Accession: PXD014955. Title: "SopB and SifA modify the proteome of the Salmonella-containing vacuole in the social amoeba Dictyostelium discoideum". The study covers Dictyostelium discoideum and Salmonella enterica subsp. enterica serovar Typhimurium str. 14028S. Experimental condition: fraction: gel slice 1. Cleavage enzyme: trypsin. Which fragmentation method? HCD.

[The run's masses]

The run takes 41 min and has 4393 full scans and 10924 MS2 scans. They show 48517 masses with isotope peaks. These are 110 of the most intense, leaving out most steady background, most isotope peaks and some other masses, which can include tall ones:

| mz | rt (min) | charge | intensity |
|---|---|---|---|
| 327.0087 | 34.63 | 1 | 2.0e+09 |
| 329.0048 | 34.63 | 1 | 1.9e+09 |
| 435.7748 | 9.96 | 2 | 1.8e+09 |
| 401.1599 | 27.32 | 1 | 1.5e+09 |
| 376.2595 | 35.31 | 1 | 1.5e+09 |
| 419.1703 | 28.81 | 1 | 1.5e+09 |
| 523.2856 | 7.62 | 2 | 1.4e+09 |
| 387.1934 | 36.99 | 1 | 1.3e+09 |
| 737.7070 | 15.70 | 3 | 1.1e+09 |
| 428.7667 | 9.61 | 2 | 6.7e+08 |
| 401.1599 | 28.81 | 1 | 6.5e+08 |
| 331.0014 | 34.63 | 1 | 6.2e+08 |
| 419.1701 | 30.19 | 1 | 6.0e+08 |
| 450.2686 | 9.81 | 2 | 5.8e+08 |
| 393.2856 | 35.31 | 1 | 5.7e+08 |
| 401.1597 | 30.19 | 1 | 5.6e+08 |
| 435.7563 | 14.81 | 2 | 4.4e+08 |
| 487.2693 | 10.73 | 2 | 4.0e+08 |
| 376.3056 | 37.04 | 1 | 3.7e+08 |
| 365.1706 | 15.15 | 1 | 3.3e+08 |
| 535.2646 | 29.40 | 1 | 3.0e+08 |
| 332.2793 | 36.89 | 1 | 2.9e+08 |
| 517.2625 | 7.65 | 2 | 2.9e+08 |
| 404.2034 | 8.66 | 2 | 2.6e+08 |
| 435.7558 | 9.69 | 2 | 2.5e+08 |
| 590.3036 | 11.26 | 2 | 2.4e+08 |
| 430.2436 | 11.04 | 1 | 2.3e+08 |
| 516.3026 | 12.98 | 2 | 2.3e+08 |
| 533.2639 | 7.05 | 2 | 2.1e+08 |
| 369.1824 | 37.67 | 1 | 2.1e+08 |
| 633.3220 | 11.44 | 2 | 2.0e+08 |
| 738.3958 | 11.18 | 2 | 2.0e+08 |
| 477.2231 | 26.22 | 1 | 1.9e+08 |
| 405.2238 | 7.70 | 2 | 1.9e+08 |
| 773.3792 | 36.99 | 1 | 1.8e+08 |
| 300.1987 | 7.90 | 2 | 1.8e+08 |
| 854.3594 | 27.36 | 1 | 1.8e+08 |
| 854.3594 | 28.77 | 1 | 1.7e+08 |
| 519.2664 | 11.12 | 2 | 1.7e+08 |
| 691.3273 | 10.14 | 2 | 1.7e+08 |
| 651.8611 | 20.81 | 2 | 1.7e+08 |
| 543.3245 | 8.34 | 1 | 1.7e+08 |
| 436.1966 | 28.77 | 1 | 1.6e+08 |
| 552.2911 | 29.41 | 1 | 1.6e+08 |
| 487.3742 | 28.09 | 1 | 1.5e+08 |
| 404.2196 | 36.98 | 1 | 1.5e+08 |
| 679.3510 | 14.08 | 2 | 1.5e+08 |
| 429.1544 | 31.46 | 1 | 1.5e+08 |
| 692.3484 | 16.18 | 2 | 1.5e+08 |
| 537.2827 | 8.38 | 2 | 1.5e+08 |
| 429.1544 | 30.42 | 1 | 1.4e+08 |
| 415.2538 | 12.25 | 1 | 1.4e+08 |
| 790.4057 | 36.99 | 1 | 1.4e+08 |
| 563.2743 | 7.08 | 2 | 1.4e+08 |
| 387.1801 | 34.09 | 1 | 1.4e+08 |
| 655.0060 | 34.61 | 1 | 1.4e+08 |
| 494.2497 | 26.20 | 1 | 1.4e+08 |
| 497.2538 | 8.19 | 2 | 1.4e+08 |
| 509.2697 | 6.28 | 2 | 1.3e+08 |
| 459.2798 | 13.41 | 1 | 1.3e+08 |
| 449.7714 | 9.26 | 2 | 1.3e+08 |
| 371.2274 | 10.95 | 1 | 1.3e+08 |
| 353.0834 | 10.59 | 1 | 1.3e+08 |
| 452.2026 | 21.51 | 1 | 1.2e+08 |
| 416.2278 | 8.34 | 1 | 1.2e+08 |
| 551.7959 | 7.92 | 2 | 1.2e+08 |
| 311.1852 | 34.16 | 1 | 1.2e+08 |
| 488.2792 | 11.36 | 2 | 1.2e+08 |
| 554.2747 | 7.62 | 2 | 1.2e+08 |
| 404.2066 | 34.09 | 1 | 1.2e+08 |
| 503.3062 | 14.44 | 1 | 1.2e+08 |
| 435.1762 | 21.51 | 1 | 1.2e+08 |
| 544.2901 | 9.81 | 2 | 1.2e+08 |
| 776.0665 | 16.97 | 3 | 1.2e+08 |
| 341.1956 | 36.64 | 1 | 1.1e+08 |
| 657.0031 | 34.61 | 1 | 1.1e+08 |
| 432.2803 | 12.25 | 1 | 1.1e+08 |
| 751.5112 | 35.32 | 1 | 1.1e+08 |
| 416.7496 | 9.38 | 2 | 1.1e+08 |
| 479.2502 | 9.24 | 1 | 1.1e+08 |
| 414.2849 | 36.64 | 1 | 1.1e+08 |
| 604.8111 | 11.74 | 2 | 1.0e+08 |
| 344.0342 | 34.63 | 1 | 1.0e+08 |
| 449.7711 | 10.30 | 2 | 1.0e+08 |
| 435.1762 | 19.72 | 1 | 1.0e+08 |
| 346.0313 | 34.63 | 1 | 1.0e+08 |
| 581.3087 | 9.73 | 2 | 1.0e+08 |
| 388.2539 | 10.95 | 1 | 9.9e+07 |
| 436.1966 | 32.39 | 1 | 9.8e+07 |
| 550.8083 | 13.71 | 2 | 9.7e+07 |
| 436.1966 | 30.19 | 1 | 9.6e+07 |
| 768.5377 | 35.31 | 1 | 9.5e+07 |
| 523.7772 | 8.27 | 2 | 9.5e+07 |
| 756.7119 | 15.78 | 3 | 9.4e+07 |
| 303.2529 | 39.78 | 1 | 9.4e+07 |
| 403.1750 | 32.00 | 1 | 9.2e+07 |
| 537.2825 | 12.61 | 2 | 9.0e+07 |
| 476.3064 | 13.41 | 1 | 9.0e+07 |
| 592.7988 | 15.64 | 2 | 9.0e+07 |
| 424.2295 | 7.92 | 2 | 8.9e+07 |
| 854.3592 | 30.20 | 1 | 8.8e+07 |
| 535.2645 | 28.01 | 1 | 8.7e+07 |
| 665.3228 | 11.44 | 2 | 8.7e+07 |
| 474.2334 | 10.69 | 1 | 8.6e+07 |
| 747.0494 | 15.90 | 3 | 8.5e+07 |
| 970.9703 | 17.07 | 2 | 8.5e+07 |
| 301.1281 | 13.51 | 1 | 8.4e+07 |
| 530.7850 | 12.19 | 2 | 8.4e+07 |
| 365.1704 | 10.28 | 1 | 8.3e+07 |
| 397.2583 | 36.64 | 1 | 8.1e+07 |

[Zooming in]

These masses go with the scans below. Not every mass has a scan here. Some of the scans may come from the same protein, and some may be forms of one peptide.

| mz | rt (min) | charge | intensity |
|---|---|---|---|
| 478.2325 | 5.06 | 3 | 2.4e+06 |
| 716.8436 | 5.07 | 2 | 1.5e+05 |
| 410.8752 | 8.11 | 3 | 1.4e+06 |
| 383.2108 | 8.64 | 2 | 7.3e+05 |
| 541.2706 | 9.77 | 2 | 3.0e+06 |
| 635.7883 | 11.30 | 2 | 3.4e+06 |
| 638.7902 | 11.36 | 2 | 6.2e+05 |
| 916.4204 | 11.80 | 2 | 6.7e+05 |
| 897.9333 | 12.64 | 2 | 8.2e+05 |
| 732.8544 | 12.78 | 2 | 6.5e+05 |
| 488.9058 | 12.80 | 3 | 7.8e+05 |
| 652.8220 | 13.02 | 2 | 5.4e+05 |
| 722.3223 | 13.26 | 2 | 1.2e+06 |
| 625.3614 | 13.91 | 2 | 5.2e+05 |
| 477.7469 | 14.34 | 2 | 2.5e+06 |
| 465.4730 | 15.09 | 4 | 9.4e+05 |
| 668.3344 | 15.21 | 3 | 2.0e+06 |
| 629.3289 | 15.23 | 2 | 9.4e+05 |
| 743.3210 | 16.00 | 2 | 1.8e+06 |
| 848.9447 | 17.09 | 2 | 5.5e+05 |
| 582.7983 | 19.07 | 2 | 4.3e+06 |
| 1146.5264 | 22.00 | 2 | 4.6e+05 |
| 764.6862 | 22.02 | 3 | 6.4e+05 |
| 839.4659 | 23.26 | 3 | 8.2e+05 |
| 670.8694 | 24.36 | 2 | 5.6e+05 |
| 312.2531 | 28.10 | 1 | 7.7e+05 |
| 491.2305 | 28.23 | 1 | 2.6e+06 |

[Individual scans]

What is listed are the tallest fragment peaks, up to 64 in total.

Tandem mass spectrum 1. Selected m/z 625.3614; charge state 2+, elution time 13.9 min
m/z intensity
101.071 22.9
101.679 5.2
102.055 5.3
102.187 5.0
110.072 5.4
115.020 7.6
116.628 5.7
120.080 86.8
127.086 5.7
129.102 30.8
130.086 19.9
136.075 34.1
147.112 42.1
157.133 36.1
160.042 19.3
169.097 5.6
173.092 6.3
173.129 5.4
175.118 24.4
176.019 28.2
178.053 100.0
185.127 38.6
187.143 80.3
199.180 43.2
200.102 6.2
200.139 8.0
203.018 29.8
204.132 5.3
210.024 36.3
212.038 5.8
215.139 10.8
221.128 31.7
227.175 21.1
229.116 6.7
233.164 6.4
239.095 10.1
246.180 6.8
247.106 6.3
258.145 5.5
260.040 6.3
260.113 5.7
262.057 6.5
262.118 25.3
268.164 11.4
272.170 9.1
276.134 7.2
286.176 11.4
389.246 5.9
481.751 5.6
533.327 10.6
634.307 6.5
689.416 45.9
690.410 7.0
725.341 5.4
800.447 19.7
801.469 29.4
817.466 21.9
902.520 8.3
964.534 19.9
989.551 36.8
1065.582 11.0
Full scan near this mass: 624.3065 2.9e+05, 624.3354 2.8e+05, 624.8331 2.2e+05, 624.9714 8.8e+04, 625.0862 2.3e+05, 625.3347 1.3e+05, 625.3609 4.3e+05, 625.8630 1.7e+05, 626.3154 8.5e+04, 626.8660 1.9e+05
Candidates, best first:
1. LATFQGVTSVVK, probability 98%
Identified fragments:
y_1 147.112
y_2 246.180
y_5 533.327
y_7 689.416
y_8 817.466
y_9 964.534
y_10 1065.582
b_2 185.127
b_3 286.176
y_1-H2O 129.102
y_1-NH3 130.086
y_8-NH3 800.447
b_3-H2O 268.164
a_2 157.133
GVT internal 258.145
immonium Q 101.071
immonium F 120.080

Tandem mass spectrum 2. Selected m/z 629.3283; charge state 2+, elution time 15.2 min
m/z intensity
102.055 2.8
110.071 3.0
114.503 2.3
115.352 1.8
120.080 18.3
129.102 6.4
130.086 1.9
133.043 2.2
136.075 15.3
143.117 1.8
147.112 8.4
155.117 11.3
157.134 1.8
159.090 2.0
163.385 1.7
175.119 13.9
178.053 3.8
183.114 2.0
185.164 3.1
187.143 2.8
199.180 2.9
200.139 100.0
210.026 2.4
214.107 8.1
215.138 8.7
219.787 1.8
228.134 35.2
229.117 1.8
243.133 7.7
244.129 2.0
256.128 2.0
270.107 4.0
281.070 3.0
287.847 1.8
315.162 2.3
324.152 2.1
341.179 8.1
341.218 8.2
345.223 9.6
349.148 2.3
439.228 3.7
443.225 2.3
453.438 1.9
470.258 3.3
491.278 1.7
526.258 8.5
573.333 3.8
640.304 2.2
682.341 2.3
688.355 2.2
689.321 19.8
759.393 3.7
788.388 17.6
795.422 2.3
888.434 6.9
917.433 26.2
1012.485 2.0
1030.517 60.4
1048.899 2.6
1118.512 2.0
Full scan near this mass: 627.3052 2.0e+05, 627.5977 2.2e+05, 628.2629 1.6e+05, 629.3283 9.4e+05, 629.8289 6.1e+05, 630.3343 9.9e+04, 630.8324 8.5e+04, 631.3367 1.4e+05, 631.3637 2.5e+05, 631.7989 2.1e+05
Candidates, best first:
1. [Carbamidomethyl]-GILEVYSTYR, probability 65%
Identified fragments:
y_1 175.119
y_3 439.228
y_4 526.258
y_5 689.321
y_6 788.388
y_7 917.433
y_8 1030.517
b_2 228.134
b_3 341.218
b_4 470.258
a_2 200.139
LE-CO internal 215.138
EV internal 229.117
LE internal 243.133
immonium E 102.055
immonium Y 136.075

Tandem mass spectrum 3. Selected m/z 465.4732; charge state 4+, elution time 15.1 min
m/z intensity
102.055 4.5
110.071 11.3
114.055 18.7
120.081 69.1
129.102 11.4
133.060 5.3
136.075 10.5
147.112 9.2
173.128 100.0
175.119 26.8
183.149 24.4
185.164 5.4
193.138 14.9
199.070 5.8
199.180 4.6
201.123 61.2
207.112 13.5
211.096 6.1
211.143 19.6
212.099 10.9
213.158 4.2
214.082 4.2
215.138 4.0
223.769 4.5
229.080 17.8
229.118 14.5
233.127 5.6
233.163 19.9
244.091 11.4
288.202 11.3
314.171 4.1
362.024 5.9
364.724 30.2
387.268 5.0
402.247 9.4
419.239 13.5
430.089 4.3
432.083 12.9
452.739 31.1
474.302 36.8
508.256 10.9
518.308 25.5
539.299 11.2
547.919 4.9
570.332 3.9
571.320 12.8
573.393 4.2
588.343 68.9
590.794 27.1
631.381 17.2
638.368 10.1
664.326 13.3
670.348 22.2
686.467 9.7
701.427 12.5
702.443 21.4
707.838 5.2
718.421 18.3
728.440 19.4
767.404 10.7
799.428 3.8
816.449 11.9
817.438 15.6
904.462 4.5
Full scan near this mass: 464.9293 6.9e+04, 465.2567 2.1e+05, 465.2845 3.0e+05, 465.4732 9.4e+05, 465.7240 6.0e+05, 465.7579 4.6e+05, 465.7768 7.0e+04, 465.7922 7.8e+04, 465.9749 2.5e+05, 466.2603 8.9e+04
Candidates, best first:
1. SLEDSFFEHEVHLNR, probability 99%
Identified fragments:
y_1 175.119
y_3 402.247
y_4 539.299
y_5 638.368
y_6 767.404
y_7 904.462
y_7²⁺ 452.739
y_9²⁺ 590.794
y_10²⁺ 664.326
y_11²⁺ 707.838
b_2 201.123
y_8-H2O²⁺ 508.256
a_2 173.128
immonium E 102.055
immonium H 110.071
immonium F 120.081

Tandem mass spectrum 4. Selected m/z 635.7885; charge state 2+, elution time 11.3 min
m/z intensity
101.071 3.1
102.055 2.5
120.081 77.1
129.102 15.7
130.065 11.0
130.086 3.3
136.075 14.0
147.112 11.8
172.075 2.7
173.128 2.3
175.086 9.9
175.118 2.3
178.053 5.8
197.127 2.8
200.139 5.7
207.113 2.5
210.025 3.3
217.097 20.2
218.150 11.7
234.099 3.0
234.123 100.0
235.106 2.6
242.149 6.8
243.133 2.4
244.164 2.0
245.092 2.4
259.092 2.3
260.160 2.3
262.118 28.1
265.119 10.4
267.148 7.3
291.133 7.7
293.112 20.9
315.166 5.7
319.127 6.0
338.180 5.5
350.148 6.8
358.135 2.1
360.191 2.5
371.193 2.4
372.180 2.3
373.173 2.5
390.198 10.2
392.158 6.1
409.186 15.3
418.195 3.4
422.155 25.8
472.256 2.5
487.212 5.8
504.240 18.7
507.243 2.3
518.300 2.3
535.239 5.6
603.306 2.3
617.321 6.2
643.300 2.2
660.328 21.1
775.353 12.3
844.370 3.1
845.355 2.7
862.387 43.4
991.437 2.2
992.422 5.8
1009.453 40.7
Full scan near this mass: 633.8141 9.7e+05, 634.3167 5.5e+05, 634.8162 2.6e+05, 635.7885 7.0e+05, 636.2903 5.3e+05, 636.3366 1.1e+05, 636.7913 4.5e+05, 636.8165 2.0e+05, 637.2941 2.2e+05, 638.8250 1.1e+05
Candidates, best first:
1. NFFSDGVNNEK, probability 99%
Identified fragments:
y_1 147.112
y_3 390.198
y_4 504.240
y_5 603.306
y_6 660.328
y_7 775.353
y_8 862.387
y_9 1009.453
b_2 262.118
b_3 409.186
y_1-H2O 129.102
y_1-NH3 130.086
y_3-NH3 373.173
y_4-NH3 487.212
y_6-NH3 643.300
y_8-H2O 844.370
y_8-NH3 845.355
y_9-H2O 991.437
y_9-NH3 992.422
b_2-NH3 245.092
b_3-NH3 392.158
a_2 234.123
FS-CO internal 207.113
FS-H2O internal 217.097
FS internal 235.106
NNE internal 358.135
immonium E 102.055
immonium F 120.081

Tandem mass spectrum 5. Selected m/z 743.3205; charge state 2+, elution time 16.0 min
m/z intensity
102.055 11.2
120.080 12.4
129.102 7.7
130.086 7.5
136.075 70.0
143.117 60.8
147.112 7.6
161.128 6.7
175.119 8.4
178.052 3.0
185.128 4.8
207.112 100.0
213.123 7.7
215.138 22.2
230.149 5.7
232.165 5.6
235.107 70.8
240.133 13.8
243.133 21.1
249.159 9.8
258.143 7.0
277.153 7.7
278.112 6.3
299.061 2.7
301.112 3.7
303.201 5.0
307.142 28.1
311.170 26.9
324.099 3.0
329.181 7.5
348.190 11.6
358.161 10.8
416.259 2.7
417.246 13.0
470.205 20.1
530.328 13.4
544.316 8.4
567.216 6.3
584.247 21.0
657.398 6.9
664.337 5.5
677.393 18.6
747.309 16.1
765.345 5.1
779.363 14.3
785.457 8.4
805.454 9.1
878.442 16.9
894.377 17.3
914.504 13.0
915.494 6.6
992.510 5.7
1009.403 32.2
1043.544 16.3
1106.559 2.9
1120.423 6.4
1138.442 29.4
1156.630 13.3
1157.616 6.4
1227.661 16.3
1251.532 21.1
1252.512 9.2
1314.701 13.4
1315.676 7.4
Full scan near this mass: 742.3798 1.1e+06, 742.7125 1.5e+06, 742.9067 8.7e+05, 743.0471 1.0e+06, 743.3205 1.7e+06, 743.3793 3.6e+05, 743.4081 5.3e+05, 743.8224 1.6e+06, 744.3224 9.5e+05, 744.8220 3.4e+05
Candidates, best first:
1. AYLEDFYNYC[Carbamidomethyl]K, probability 99%
Identified fragments:
y_1 147.112
y_2 307.142
y_3 470.205
y_4 584.247
y_5 747.309
y_6 894.377
y_7 1009.403
y_8 1138.442
y_9 1251.532
b_2 235.107
b_3 348.190
y_1-H2O 129.102
y_1-NH3 130.086
y_4-NH3 567.216
a_2 207.112
LE-CO internal 215.138
LE internal 243.133
YL-CO internal 249.159
YL internal 277.153
YN internal 278.112
YC[Carbamidomethyl] internal 324.099
LED internal 358.161
immonium E 102.055
immonium F 120.080
immonium Y 136.075

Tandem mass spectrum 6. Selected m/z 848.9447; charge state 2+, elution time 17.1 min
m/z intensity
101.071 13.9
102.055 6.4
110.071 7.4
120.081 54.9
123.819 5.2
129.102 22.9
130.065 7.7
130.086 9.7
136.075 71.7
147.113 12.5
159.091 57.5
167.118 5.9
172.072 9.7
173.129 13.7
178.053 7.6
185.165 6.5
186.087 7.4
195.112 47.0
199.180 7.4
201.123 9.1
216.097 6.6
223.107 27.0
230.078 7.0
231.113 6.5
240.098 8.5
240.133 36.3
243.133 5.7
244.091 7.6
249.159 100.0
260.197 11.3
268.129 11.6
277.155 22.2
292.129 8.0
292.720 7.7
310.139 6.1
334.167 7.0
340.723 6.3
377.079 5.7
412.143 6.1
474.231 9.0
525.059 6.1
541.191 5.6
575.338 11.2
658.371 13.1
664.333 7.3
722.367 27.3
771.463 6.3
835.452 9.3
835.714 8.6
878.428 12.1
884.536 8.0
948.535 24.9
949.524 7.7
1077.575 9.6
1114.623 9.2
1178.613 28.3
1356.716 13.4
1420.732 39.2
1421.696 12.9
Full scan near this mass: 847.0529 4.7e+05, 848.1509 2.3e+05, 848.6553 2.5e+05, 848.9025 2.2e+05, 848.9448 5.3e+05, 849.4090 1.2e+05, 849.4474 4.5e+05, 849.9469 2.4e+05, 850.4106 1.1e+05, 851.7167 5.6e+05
Candidates, best first:
1. YLGGQTELIM[Oxidation]SDILK, probability 99%
Identified fragments:
y_1 147.113
y_2 260.197
y_5 575.338
y_6 722.367
y_7 835.452
y_8 948.535
y_9 1077.575
y_10 1178.613
y_13 1420.732
b_2 277.155
y_1-H2O 129.102
y_1-NH3 130.086
y_6-CH4SO 658.371
y_8-CH4SO 884.536
y_10-CH4SO 1114.623
a_2 249.159
immonium Q 101.071
immonium E 102.055
immonium Y 136.075

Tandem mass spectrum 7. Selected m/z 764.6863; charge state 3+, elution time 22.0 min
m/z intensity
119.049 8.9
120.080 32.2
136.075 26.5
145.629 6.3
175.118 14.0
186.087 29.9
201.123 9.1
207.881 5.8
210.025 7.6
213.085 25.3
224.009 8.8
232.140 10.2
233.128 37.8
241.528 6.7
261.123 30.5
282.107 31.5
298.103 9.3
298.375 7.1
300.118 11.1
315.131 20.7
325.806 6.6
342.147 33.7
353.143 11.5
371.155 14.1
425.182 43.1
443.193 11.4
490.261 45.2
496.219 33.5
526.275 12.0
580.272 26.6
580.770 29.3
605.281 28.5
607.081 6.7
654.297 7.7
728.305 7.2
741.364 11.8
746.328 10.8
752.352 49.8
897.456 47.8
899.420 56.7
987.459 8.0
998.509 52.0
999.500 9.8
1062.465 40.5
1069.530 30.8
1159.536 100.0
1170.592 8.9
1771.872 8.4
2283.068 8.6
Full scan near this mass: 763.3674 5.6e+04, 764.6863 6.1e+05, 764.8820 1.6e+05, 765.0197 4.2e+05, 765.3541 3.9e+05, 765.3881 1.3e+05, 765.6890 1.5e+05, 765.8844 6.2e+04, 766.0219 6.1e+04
Candidates, best first:
1. ANEFSTLPDSAPYFFDSIDR, probability 90%
Identified fragments:
y_1 175.118
y_4 490.261
y_5 605.281
y_6 752.352
y_7 899.420
y_9 1159.536
y_9²⁺ 580.272
b_2 186.087
b_3 315.131
b_10 1062.465
b_3-NH3 298.103
b_7-NH3 746.328
SI internal 201.123
PD internal 213.085
PY-CO internal 233.128
PY internal 261.123
PDS-H2O internal 282.107
PDS internal 300.118
PDSA internal 371.155
immonium F 120.080
immonium Y 136.075
y_9²⁺ iso1 580.770

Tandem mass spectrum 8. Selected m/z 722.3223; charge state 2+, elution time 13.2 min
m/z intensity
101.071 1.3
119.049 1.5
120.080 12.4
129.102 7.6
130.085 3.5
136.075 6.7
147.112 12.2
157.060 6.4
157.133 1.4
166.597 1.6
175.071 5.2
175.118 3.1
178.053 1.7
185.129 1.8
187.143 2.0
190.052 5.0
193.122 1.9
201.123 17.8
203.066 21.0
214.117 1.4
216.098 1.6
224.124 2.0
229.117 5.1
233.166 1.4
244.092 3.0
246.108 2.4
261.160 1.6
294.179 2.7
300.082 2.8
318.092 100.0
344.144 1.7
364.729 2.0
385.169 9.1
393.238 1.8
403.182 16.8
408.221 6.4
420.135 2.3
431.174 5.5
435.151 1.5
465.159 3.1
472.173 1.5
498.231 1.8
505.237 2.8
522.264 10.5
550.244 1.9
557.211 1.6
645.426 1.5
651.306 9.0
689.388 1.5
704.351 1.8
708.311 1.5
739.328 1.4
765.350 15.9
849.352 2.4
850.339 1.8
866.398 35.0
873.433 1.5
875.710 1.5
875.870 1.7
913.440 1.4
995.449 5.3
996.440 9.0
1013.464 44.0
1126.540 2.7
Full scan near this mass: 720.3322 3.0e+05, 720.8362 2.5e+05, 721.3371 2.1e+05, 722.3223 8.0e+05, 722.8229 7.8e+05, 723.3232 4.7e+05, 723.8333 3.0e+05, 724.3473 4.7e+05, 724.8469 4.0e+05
Candidates, best first:
1. SDDIFTNENNFK, probability 99%
Identified fragments:
y_1 147.112
y_2 294.179
y_3 408.221
y_4 522.264
y_5 651.306
y_6 765.350
y_7 866.398
y_8 1013.464
y_9 1126.540
b_2 203.066
b_3 318.092
b_4 431.174
y_1-H2O 129.102
y_1-NH3 130.085
y_4-NH3 505.237
y_8-H2O 995.449
y_8-NH3 996.440
y_8-H2O²⁺ 498.231
b_3-H2O 300.082
a_2 175.071
a_4 403.182
DI-CO internal 201.123
TN internal 216.098
DI internal 229.117
NE internal 244.092
IF internal 261.160
DDI internal 344.144
NENN internal 472.173
immonium F 120.080

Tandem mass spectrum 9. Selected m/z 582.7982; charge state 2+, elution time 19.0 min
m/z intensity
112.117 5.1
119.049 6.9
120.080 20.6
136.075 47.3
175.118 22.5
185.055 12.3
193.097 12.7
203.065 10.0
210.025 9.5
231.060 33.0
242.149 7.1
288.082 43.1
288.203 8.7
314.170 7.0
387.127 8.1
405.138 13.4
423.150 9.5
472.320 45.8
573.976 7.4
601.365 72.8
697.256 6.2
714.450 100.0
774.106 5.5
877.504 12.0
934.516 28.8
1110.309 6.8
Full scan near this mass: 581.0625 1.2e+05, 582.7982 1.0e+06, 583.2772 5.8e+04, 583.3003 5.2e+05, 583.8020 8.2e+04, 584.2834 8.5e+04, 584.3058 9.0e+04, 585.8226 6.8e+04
Candidates, best first:
1. DDGYLEAILR, probability 99%
Identified fragments:
y_1 175.118
y_2 288.203
y_4 472.320
y_5 601.365
y_6 714.450
y_7 877.504
b_2 231.060
b_3 288.082
a_2 203.065
LEA internal 314.170
immonium Y 136.075

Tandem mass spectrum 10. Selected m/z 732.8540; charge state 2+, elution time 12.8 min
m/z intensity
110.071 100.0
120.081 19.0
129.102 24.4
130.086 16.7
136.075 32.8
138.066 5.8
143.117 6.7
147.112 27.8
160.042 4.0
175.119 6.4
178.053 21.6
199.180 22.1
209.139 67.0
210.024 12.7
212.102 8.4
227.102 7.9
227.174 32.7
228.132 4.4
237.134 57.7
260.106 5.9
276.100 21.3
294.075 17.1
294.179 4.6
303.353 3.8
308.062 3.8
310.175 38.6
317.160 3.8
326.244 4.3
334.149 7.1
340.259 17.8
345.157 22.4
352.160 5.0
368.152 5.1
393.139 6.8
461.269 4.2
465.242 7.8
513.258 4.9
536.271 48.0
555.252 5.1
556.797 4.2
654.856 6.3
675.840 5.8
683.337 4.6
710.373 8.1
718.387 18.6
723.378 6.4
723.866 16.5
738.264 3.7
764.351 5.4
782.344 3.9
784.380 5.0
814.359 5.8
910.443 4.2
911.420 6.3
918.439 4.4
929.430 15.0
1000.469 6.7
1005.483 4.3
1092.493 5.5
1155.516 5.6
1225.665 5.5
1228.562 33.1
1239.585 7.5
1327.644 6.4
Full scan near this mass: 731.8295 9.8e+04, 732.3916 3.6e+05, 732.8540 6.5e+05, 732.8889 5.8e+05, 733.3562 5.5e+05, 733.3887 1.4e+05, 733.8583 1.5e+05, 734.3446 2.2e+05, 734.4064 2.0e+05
Candidates, best first:
1. HVDLSETFPEYK, probability 99%
Identified fragments:
y_1 147.112
y_2 310.175
y_4 536.271
y_5 683.337
y_6 784.380
y_8 1000.469
y_10 1228.562
y_11 1327.644
b_2 237.134
b_3 352.160
b_4 465.242
b_8 929.430
b_10 1155.516
y_1-H2O 129.102
y_1-NH3 130.086
b_3-H2O 334.149
b_7-H2O 764.351
b_8-H2O 911.420
a_2 209.139
PE internal 227.102
immonium H 110.071
immonium F 120.081
immonium Y 136.075

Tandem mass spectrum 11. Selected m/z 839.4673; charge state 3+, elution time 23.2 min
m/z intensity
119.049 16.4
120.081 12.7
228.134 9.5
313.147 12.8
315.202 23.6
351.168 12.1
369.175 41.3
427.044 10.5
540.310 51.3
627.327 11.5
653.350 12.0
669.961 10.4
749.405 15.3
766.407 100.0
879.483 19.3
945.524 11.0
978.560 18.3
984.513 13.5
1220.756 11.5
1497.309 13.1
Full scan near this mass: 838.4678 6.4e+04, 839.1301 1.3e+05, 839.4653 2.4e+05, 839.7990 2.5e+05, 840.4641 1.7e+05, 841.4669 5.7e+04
Candidates, best first:
1. LEDGLVFPIPTNIQVIPEPQPAK isolated at M+1, probability 90%
Identified fragments:
y_3 315.202
y_5 540.310
y_7 766.407
y_8 879.483
y_9 978.560
b_6 627.327
NI internal 228.134
PTN internal 313.147
immonium F 120.081

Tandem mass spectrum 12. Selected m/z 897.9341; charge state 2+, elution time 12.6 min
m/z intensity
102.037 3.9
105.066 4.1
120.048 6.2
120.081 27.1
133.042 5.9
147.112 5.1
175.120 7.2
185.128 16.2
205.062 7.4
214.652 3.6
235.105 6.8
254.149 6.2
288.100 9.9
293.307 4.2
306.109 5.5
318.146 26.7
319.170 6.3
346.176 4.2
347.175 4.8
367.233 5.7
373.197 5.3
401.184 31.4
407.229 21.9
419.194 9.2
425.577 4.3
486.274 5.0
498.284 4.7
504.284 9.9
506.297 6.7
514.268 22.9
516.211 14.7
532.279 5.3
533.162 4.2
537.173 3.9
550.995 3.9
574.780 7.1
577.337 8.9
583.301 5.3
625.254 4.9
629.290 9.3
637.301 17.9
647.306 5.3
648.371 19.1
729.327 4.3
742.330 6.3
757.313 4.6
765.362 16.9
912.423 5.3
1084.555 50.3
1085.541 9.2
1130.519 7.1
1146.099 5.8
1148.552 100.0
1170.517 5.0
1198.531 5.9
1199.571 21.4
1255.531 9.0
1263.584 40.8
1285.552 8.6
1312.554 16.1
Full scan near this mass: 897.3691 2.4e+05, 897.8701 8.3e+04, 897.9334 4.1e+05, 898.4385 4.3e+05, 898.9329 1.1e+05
Candidates, best first:
1. LGM[Oxidation]TIDPSNSDAAVM[Oxidation]IK, probability 99%
Identified fragments:
y_1 147.112
y_3 407.229
y_4 506.297
y_5 577.337
y_6 648.371
y_11 1148.552
y_11²⁺ 574.780
y_12 1263.584
b_3 318.146
b_4 419.194
b_5 532.279
b_6 647.306
y_11-CH4SO 1084.555
b_3-CH4SO 254.149
b_4-H2O 401.184
b_5-H2O 514.268
b_6-CH4SO 583.301
b_6-H2O 629.290
a_5 504.284
GM[Oxidation] internal 205.062
GM[Oxidation]T-H2O internal 288.100
GM[Oxidation]T internal 306.109

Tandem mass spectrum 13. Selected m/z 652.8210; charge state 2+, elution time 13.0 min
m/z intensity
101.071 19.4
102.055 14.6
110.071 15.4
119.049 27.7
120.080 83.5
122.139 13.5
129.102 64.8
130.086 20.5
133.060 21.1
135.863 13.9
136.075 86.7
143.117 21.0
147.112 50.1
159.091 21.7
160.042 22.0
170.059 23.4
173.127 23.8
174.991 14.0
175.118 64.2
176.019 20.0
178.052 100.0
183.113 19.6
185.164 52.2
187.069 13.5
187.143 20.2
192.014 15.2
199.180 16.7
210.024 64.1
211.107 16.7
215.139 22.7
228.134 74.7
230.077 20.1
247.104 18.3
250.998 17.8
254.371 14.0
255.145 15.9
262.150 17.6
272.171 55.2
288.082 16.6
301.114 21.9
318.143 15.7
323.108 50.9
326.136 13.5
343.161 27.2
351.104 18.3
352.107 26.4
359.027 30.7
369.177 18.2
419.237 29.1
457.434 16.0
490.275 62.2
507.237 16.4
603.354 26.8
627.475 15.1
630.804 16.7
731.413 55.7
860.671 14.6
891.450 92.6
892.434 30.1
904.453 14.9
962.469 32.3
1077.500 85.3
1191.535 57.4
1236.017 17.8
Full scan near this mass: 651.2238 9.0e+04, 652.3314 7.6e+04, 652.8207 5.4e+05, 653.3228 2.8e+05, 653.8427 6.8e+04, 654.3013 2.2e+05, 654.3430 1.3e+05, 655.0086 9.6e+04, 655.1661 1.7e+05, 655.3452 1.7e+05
Candidates, best first:
1. INDAC[Carbamidomethyl]QLAFPR, probability 99%
Identified fragments:
y_1 175.118
y_2 272.171
y_3 419.237
y_4 490.275
y_5 603.354
y_6 731.413
y_7 891.450
y_8 962.469
y_9 1077.500
y_10 1191.535
b_2 228.134
b_3 343.161
y_2-NH3 255.145
b_2-NH3 211.107
b_3-NH3 326.136
NDA internal 301.114
immonium Q 101.071
immonium F 120.080

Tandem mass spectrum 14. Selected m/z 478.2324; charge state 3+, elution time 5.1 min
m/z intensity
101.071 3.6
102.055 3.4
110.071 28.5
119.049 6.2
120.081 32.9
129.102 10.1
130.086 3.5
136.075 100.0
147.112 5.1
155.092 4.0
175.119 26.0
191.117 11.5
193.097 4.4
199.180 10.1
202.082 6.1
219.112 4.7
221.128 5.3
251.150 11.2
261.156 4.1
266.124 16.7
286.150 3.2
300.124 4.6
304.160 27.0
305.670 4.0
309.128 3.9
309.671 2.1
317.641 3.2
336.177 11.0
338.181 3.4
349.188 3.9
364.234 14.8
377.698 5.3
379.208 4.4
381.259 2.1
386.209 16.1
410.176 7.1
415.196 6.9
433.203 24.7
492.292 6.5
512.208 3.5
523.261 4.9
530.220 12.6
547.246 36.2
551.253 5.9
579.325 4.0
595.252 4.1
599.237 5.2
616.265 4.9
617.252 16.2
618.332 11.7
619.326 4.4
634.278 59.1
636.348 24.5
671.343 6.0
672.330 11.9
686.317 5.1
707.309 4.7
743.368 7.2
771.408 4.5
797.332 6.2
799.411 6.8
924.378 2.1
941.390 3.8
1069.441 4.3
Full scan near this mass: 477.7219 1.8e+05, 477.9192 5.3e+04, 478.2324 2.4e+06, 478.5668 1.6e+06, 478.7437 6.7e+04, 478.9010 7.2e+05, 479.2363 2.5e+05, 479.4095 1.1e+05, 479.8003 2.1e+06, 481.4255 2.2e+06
Candidates, best first:
1. IIHQSGYSNEER, probability 99%
Identified fragments:
y_1 175.119
y_2 304.160
y_3 433.203
y_4 547.246
y_5 634.278
y_5²⁺ 317.641
y_6 797.332
y_8 941.390
y_9 1069.441
b_3 364.234
b_4 492.292
b_5 579.325
b_6 636.348
b_7 799.411
y_2-H2O 286.150
y_3-H2O 415.196
y_4-NH3 530.220
y_5-H2O 616.265
y_5-NH3 617.252
y_5-NH3²⁺ 309.128
y_8-NH3 924.378
y_10-NH3²⁺ 595.252
b_6-H2O 618.332
b_6-NH3 619.326
b_6-H2O²⁺ 309.671
a_2 199.180
a_7 771.408
SN internal 202.082
IH internal 251.150
HQ internal 266.124
IHQ internal 379.208
HQSG internal 410.176
immonium Q 101.071
immonium E 102.055
immonium H 110.071
immonium Y 136.075

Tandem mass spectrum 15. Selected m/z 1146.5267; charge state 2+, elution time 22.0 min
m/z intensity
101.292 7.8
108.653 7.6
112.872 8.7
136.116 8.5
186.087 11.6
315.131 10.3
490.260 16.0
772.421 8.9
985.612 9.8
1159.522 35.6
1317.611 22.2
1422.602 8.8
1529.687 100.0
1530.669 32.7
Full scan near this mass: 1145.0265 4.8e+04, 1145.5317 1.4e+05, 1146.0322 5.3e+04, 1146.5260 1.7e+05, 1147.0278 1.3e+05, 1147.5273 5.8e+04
The same neutral mass as scan 7, at another charge and at about the same time. The peaks in common include that scan's b_2, b_3, y_4 and y_9.
Candidates, best first:
1. ANEFSTLPDSAPYFFDSIDR, probability 90%
Identified fragments:
y_4 490.260
y_9 1159.522
y_11 1317.611
y_13 1529.687
b_2 186.087
b_3 315.131

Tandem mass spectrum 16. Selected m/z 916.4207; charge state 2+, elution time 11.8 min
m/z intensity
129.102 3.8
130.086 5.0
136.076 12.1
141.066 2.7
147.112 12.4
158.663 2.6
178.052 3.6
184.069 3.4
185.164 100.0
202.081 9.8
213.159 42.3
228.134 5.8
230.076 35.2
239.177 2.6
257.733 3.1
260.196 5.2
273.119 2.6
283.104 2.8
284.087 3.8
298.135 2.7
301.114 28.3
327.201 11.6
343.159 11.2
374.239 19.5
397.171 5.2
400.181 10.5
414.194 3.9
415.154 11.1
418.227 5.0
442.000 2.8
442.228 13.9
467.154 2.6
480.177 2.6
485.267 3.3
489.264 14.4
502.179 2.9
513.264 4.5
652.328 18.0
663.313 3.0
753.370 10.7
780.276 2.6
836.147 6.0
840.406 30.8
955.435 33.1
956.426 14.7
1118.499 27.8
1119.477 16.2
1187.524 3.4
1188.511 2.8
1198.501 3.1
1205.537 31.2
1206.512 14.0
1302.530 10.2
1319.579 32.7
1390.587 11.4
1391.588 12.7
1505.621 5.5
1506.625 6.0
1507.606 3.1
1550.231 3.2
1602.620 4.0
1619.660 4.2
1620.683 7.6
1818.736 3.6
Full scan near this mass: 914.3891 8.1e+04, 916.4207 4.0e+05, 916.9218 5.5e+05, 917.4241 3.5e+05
Candidates, best first:
1. VINDANSYDSTYDNIK, probability 99%
Identified fragments:
y_1 147.112
y_2 260.196
y_3 374.239
y_4 489.264
y_5 652.328
y_6 753.370
y_7 840.406
y_8 955.435
y_9 1118.499
y_10 1205.537
y_11 1319.579
y_12 1390.587
y_13 1505.621
y_14 1619.660
b_2 213.159
b_3 327.201
b_4 442.228
b_5 513.264
y_1-H2O 129.102
y_1-NH3 130.086
y_10-H2O 1187.524
y_10-NH3 1188.511
y_11-NH3 1302.530
a_2 185.164
a_5 485.267
NS-H2O internal 184.069
NS internal 202.081
IN internal 228.134
ND internal 230.076
ANS internal 273.119
NDA internal 301.114
IND internal 343.159
INDA internal 414.194
NDAN internal 415.154
immonium Y 136.076
y_12 iso1 1391.588
y_13 iso1 1506.625

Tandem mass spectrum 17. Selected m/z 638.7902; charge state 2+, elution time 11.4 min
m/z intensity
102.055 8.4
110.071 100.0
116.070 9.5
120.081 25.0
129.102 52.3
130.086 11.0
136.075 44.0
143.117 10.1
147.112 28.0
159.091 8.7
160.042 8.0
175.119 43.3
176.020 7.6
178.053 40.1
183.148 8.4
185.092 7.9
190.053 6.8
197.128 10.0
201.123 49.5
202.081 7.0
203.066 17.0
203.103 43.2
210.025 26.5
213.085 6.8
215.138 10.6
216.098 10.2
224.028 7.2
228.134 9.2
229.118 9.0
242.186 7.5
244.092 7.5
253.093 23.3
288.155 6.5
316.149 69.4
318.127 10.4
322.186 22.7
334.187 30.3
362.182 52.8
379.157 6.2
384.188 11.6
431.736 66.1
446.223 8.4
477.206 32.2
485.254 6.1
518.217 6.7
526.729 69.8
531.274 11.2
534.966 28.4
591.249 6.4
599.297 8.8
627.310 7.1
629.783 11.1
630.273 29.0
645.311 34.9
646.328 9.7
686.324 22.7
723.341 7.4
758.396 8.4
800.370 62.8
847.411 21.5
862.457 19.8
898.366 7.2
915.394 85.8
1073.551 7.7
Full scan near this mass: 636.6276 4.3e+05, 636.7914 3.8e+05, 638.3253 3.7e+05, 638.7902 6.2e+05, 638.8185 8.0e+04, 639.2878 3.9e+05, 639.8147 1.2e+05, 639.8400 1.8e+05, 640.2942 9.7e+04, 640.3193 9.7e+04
Candidates, best first:
1. [Gln->pyro-Glu]-QLHDNSNYFR, probability 99%
Identified fragments:
y_1 175.119
y_2 322.186
y_3 485.254
y_4 599.297
y_5 686.324
y_6 800.370
y_7 915.394
y_8²⁺ 526.729
b_3 362.182
b_4 477.206
b_5 591.249
y_7-NH3 898.366
y_8-NH3²⁺ 518.217
a_2 197.128
a_3 334.187
prec-H2O²⁺ 629.783
prec-NH3²⁺ 630.273
NS internal 202.081
HD internal 253.093
immonium H 110.071
immonium F 120.081
immonium Y 136.075

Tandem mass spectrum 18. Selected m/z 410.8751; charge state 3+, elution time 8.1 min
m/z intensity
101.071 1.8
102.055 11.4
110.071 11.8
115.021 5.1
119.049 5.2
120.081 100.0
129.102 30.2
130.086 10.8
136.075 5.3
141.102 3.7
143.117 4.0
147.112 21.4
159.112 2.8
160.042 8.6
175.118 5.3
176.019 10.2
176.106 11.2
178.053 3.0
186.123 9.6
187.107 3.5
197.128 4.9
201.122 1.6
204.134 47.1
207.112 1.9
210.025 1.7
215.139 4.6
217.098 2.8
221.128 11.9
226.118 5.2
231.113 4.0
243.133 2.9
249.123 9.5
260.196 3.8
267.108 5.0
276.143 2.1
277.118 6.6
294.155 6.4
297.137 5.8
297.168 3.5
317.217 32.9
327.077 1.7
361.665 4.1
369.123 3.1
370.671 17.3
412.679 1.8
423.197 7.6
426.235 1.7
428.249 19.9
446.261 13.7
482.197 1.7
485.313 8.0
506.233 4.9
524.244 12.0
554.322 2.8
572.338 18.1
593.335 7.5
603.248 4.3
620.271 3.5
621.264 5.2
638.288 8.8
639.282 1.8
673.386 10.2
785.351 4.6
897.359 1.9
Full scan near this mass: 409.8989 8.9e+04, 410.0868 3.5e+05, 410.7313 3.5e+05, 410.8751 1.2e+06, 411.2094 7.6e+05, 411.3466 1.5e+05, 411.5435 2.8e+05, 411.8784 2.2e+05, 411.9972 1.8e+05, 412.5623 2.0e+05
Candidates, best first:
1. GVHETNFEIGK, probability 99%
Identified fragments:
y_1 147.112
y_2 204.134
y_3 317.217
y_3²⁺ 159.112
y_4 446.261
y_5²⁺ 297.168
b_3 294.155
b_4 423.197
b_5 524.244
b_6 638.288
b_7 785.351
y_1-NH3 130.086
y_2-H2O 186.123
y_2-NH3 187.107
y_4-H2O 428.249
b_3-H2O 276.143
b_5-H2O 506.233
b_6-H2O 620.271
b_6-NH3 621.264
a_2 129.102
EI-CO internal 215.139
EI internal 243.133
FE-CO internal 249.123
HE internal 267.108
FE internal 277.118
HETN internal 482.197
immonium E 102.055
immonium H 110.071
immonium F 120.081

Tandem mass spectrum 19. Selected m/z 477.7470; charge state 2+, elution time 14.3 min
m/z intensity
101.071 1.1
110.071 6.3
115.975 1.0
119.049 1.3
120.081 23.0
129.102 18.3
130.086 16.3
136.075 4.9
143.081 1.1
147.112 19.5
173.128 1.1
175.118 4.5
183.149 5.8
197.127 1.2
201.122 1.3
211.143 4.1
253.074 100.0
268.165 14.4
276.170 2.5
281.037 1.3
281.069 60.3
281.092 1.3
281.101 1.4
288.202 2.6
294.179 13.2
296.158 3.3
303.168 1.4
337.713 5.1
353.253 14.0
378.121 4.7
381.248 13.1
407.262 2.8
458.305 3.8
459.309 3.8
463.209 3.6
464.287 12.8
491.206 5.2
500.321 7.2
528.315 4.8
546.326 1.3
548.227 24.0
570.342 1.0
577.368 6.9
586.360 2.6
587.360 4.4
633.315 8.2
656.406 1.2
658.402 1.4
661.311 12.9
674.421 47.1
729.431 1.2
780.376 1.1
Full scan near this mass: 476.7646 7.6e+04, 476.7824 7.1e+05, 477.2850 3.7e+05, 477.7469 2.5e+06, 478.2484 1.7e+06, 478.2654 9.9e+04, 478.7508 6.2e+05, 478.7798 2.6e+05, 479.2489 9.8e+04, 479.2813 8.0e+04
Candidates, best first:
1. C[Pyro-carbamidomethyl]HPLGLFK, probability 75%
Identified fragments:
y_1 147.112
y_2 294.179
y_3 407.262
y_4 464.287
y_5 577.368
y_6 674.421
y_6²⁺ 337.713
b_2 281.069
b_3 378.121
b_4 491.206
b_5 548.227
b_6 661.311
y_1-H2O 129.102
y_1-NH3 130.086
y_2-H2O 276.170
a_2 253.074
a_4 463.209
a_6 633.315
PL-CO internal 183.149
PL internal 211.143
PLG internal 268.165
PLGL internal 381.248
PLGLF internal 528.315
immonium H 110.071
immonium F 120.081

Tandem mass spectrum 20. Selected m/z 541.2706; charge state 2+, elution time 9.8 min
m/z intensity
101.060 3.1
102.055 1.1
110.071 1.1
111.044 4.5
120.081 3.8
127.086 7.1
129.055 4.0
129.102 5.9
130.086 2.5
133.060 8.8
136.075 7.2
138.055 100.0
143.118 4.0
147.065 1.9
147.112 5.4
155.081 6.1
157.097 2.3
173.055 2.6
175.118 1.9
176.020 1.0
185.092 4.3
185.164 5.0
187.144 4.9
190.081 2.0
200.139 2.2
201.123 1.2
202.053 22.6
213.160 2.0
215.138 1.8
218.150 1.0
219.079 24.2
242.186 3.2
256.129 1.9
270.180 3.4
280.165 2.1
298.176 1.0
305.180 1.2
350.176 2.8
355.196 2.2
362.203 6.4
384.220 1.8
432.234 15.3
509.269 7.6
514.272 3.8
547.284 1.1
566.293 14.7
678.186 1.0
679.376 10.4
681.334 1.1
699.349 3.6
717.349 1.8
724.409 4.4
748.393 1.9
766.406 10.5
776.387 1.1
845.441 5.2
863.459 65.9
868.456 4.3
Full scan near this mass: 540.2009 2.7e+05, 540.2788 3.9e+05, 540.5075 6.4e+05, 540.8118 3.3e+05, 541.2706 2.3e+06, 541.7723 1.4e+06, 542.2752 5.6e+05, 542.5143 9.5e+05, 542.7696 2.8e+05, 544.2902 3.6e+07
Candidates, best first:
1. AM[Oxidation]PSIGFGSAK, probability 99%
Identified fragments:
y_1 147.112
y_2 218.150
y_3 305.180
y_4 362.203
y_5 509.269
y_6 566.293
y_7 679.376
y_8 766.406
y_9 863.459
y_9²⁺ 432.234
b_2 219.079
y_1-H2O 129.102
y_1-NH3 130.086
y_2-H2O 200.139
y_2-NH3 201.123
y_8-H2O 748.393
y_9-H2O 845.441
b_2-CH4SO 155.081
PS-CO internal 157.097
PS internal 185.092
PSI-H2O internal 280.165
PSI internal 298.176
PSIG internal 355.196
immonium F 120.081

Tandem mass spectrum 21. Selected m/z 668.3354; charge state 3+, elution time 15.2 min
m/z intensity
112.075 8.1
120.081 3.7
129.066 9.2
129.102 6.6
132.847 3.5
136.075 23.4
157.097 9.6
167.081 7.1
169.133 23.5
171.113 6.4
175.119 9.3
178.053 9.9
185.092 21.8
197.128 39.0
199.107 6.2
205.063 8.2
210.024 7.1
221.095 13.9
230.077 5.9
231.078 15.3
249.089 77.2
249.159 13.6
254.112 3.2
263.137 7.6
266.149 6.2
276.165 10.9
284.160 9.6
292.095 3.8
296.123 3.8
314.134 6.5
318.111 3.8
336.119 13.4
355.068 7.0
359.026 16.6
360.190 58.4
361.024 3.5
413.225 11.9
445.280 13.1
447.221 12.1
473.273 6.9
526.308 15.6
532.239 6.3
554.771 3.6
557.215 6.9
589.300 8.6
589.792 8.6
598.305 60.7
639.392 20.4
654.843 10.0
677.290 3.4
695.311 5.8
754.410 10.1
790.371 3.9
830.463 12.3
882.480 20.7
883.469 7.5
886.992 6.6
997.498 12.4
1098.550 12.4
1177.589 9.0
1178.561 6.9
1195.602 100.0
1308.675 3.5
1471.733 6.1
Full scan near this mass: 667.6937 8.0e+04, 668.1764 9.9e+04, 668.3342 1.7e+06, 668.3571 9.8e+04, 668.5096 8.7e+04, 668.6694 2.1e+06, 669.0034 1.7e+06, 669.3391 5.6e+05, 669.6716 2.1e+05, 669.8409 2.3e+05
Candidates, best first:
1. M[Oxidation]TSPVYIPTDQDILHTR, probability 99%
Identified fragments:
y_1 175.119
y_2 276.165
y_3 413.225
y_4 526.308
y_5 639.392
y_6 754.410
y_7 882.480
y_8 997.498
y_9 1098.550
y_10 1195.602
y_10²⁺ 598.305
y_11 1308.675
y_11²⁺ 654.843
y_12 1471.733
b_2 249.089
b_3 336.119
b_5 532.239
b_6 695.311
y_10-H2O 1177.589
y_10-NH3 1178.561
y_10-H2O²⁺ 589.300
y_10-NH3²⁺ 589.792
b_2-CH4SO 185.092
b_2-H2O 231.078
b_3-H2O 318.111
b_6-H2O 677.290
b_7-H2O 790.371
a_2 221.095
PV-CO internal 169.133
PT-CO internal 171.113
PV internal 197.128
PT internal 199.107
VY internal 263.137
SPV-H2O internal 266.149
SPV internal 284.160
PTD-H2O internal 296.123
PTD internal 314.134
PVY internal 360.190
SPVY internal 447.221
PVYI internal 473.273
PTDQD internal 557.215
immonium Y 136.075

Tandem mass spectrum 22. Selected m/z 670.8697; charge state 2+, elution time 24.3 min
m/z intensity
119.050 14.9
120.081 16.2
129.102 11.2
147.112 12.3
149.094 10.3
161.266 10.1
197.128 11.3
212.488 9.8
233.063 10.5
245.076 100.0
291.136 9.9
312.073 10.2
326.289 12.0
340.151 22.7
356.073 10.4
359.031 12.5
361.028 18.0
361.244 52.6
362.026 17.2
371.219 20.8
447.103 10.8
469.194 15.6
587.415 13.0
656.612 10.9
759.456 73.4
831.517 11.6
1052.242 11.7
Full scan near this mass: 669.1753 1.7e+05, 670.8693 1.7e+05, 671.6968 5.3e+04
Candidates, best first:
1. [Gln->pyro-Glu]-QIDEIGDLITLK, probability 99%
Identified fragments:
y_1 147.112
y_3 361.244
y_5 587.415
y_7 759.456
b_3 340.151
b_4 469.194
y_1-H2O 129.102
a_2 197.128

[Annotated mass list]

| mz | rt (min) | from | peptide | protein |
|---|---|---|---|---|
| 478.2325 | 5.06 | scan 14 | IIHQSGYSNEER | gpaB |
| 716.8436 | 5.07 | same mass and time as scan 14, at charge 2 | IIHQSGYSNEER | gpaB |
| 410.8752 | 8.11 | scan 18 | GVHETNFEIGK | gpaB |
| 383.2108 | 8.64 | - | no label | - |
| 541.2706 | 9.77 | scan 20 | AM[Oxidation]PSIGFGSAK | rpl32 |
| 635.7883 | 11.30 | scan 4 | NFFSDGVNNEK | vatD-1 |
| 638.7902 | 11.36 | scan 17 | [Gln->pyro-Glu]-QLHDNSNYFR | sptB |
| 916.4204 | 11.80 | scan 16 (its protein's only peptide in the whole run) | VINDANSYDSTYDNIK | far1 (rests on one peptide) |
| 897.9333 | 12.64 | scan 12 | LGM[Oxidation]TIDPSNSDAAVM[Oxidation]IK | gpaB |
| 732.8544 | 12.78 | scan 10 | HVDLSETFPEYK | gpaB |
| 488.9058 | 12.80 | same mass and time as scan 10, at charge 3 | HVDLSETFPEYK | gpaB |
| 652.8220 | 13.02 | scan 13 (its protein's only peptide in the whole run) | INDAC[Carbamidomethyl]QLAFPR | DDB_G0292058 (rests on one peptide) |
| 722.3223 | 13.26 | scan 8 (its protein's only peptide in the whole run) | SDDIFTNENNFK | Uncharacterized protein (Q55AE5) (rests on one peptide) |
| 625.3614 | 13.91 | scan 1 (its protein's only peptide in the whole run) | LATFQGVTSVVK | srpra (rests on one peptide) |
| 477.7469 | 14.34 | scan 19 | C[Pyro-carbamidomethyl]HPLGLFK (uncertain) | vatD-1, if the peptide is right |
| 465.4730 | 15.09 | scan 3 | SLEDSFFEHEVHLNR | vatD-1 |
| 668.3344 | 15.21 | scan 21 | M[Oxidation]TSPVYIPTDQDILHTR | gpaB |
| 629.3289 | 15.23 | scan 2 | [Carbamidomethyl]-GILEVYSTYR (uncertain) | vatD-1, if the peptide is right |
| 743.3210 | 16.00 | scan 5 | AYLEDFYNYC[Carbamidomethyl]K | vatD-1 |
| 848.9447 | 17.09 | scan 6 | YLGGQTELIM[Oxidation]SDILK | vatD-1 |
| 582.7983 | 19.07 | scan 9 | DDGYLEAILR | vatD-1 |
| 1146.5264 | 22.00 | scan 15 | ANEFSTLPDSAPYFFDSIDR | gpaB |
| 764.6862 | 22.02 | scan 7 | ANEFSTLPDSAPYFFDSIDR | gpaB |
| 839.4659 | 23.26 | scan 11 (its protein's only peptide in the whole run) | LEDGLVFPIPTNIQVIPEPQPAK isolated at M+1 | rab7A (rests on one peptide) |
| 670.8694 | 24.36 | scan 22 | [Gln->pyro-Glu]-QIDEIGDLITLK | sptB |
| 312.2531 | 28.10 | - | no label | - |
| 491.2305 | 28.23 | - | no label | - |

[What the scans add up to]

- Scans 3, 4, 5, 6 and 9: 5 peptides of V-type proton ATPase subunit d (vatD-1, P54641). These scans cover residues 18-27, 194-219 and 283-308 of its 356 residues. Scans 2 and 19 may belong here too.
- Scans 7, 10, 12, 14, 15, 18 and 21: 6 peptides of Guanine nucleotide-binding protein alpha-2 subunit (gpaB, P16051). These scans cover residues 53-64, 89-105, 146-182, 187-197 and 283-294 of its 357 residues.
- Scans 17 and 22: 2 peptides of Serine palmitoyltransferase 2 (sptB, Q54EX5). These scans cover residues 383-392 and 469-480 of its 490 residues.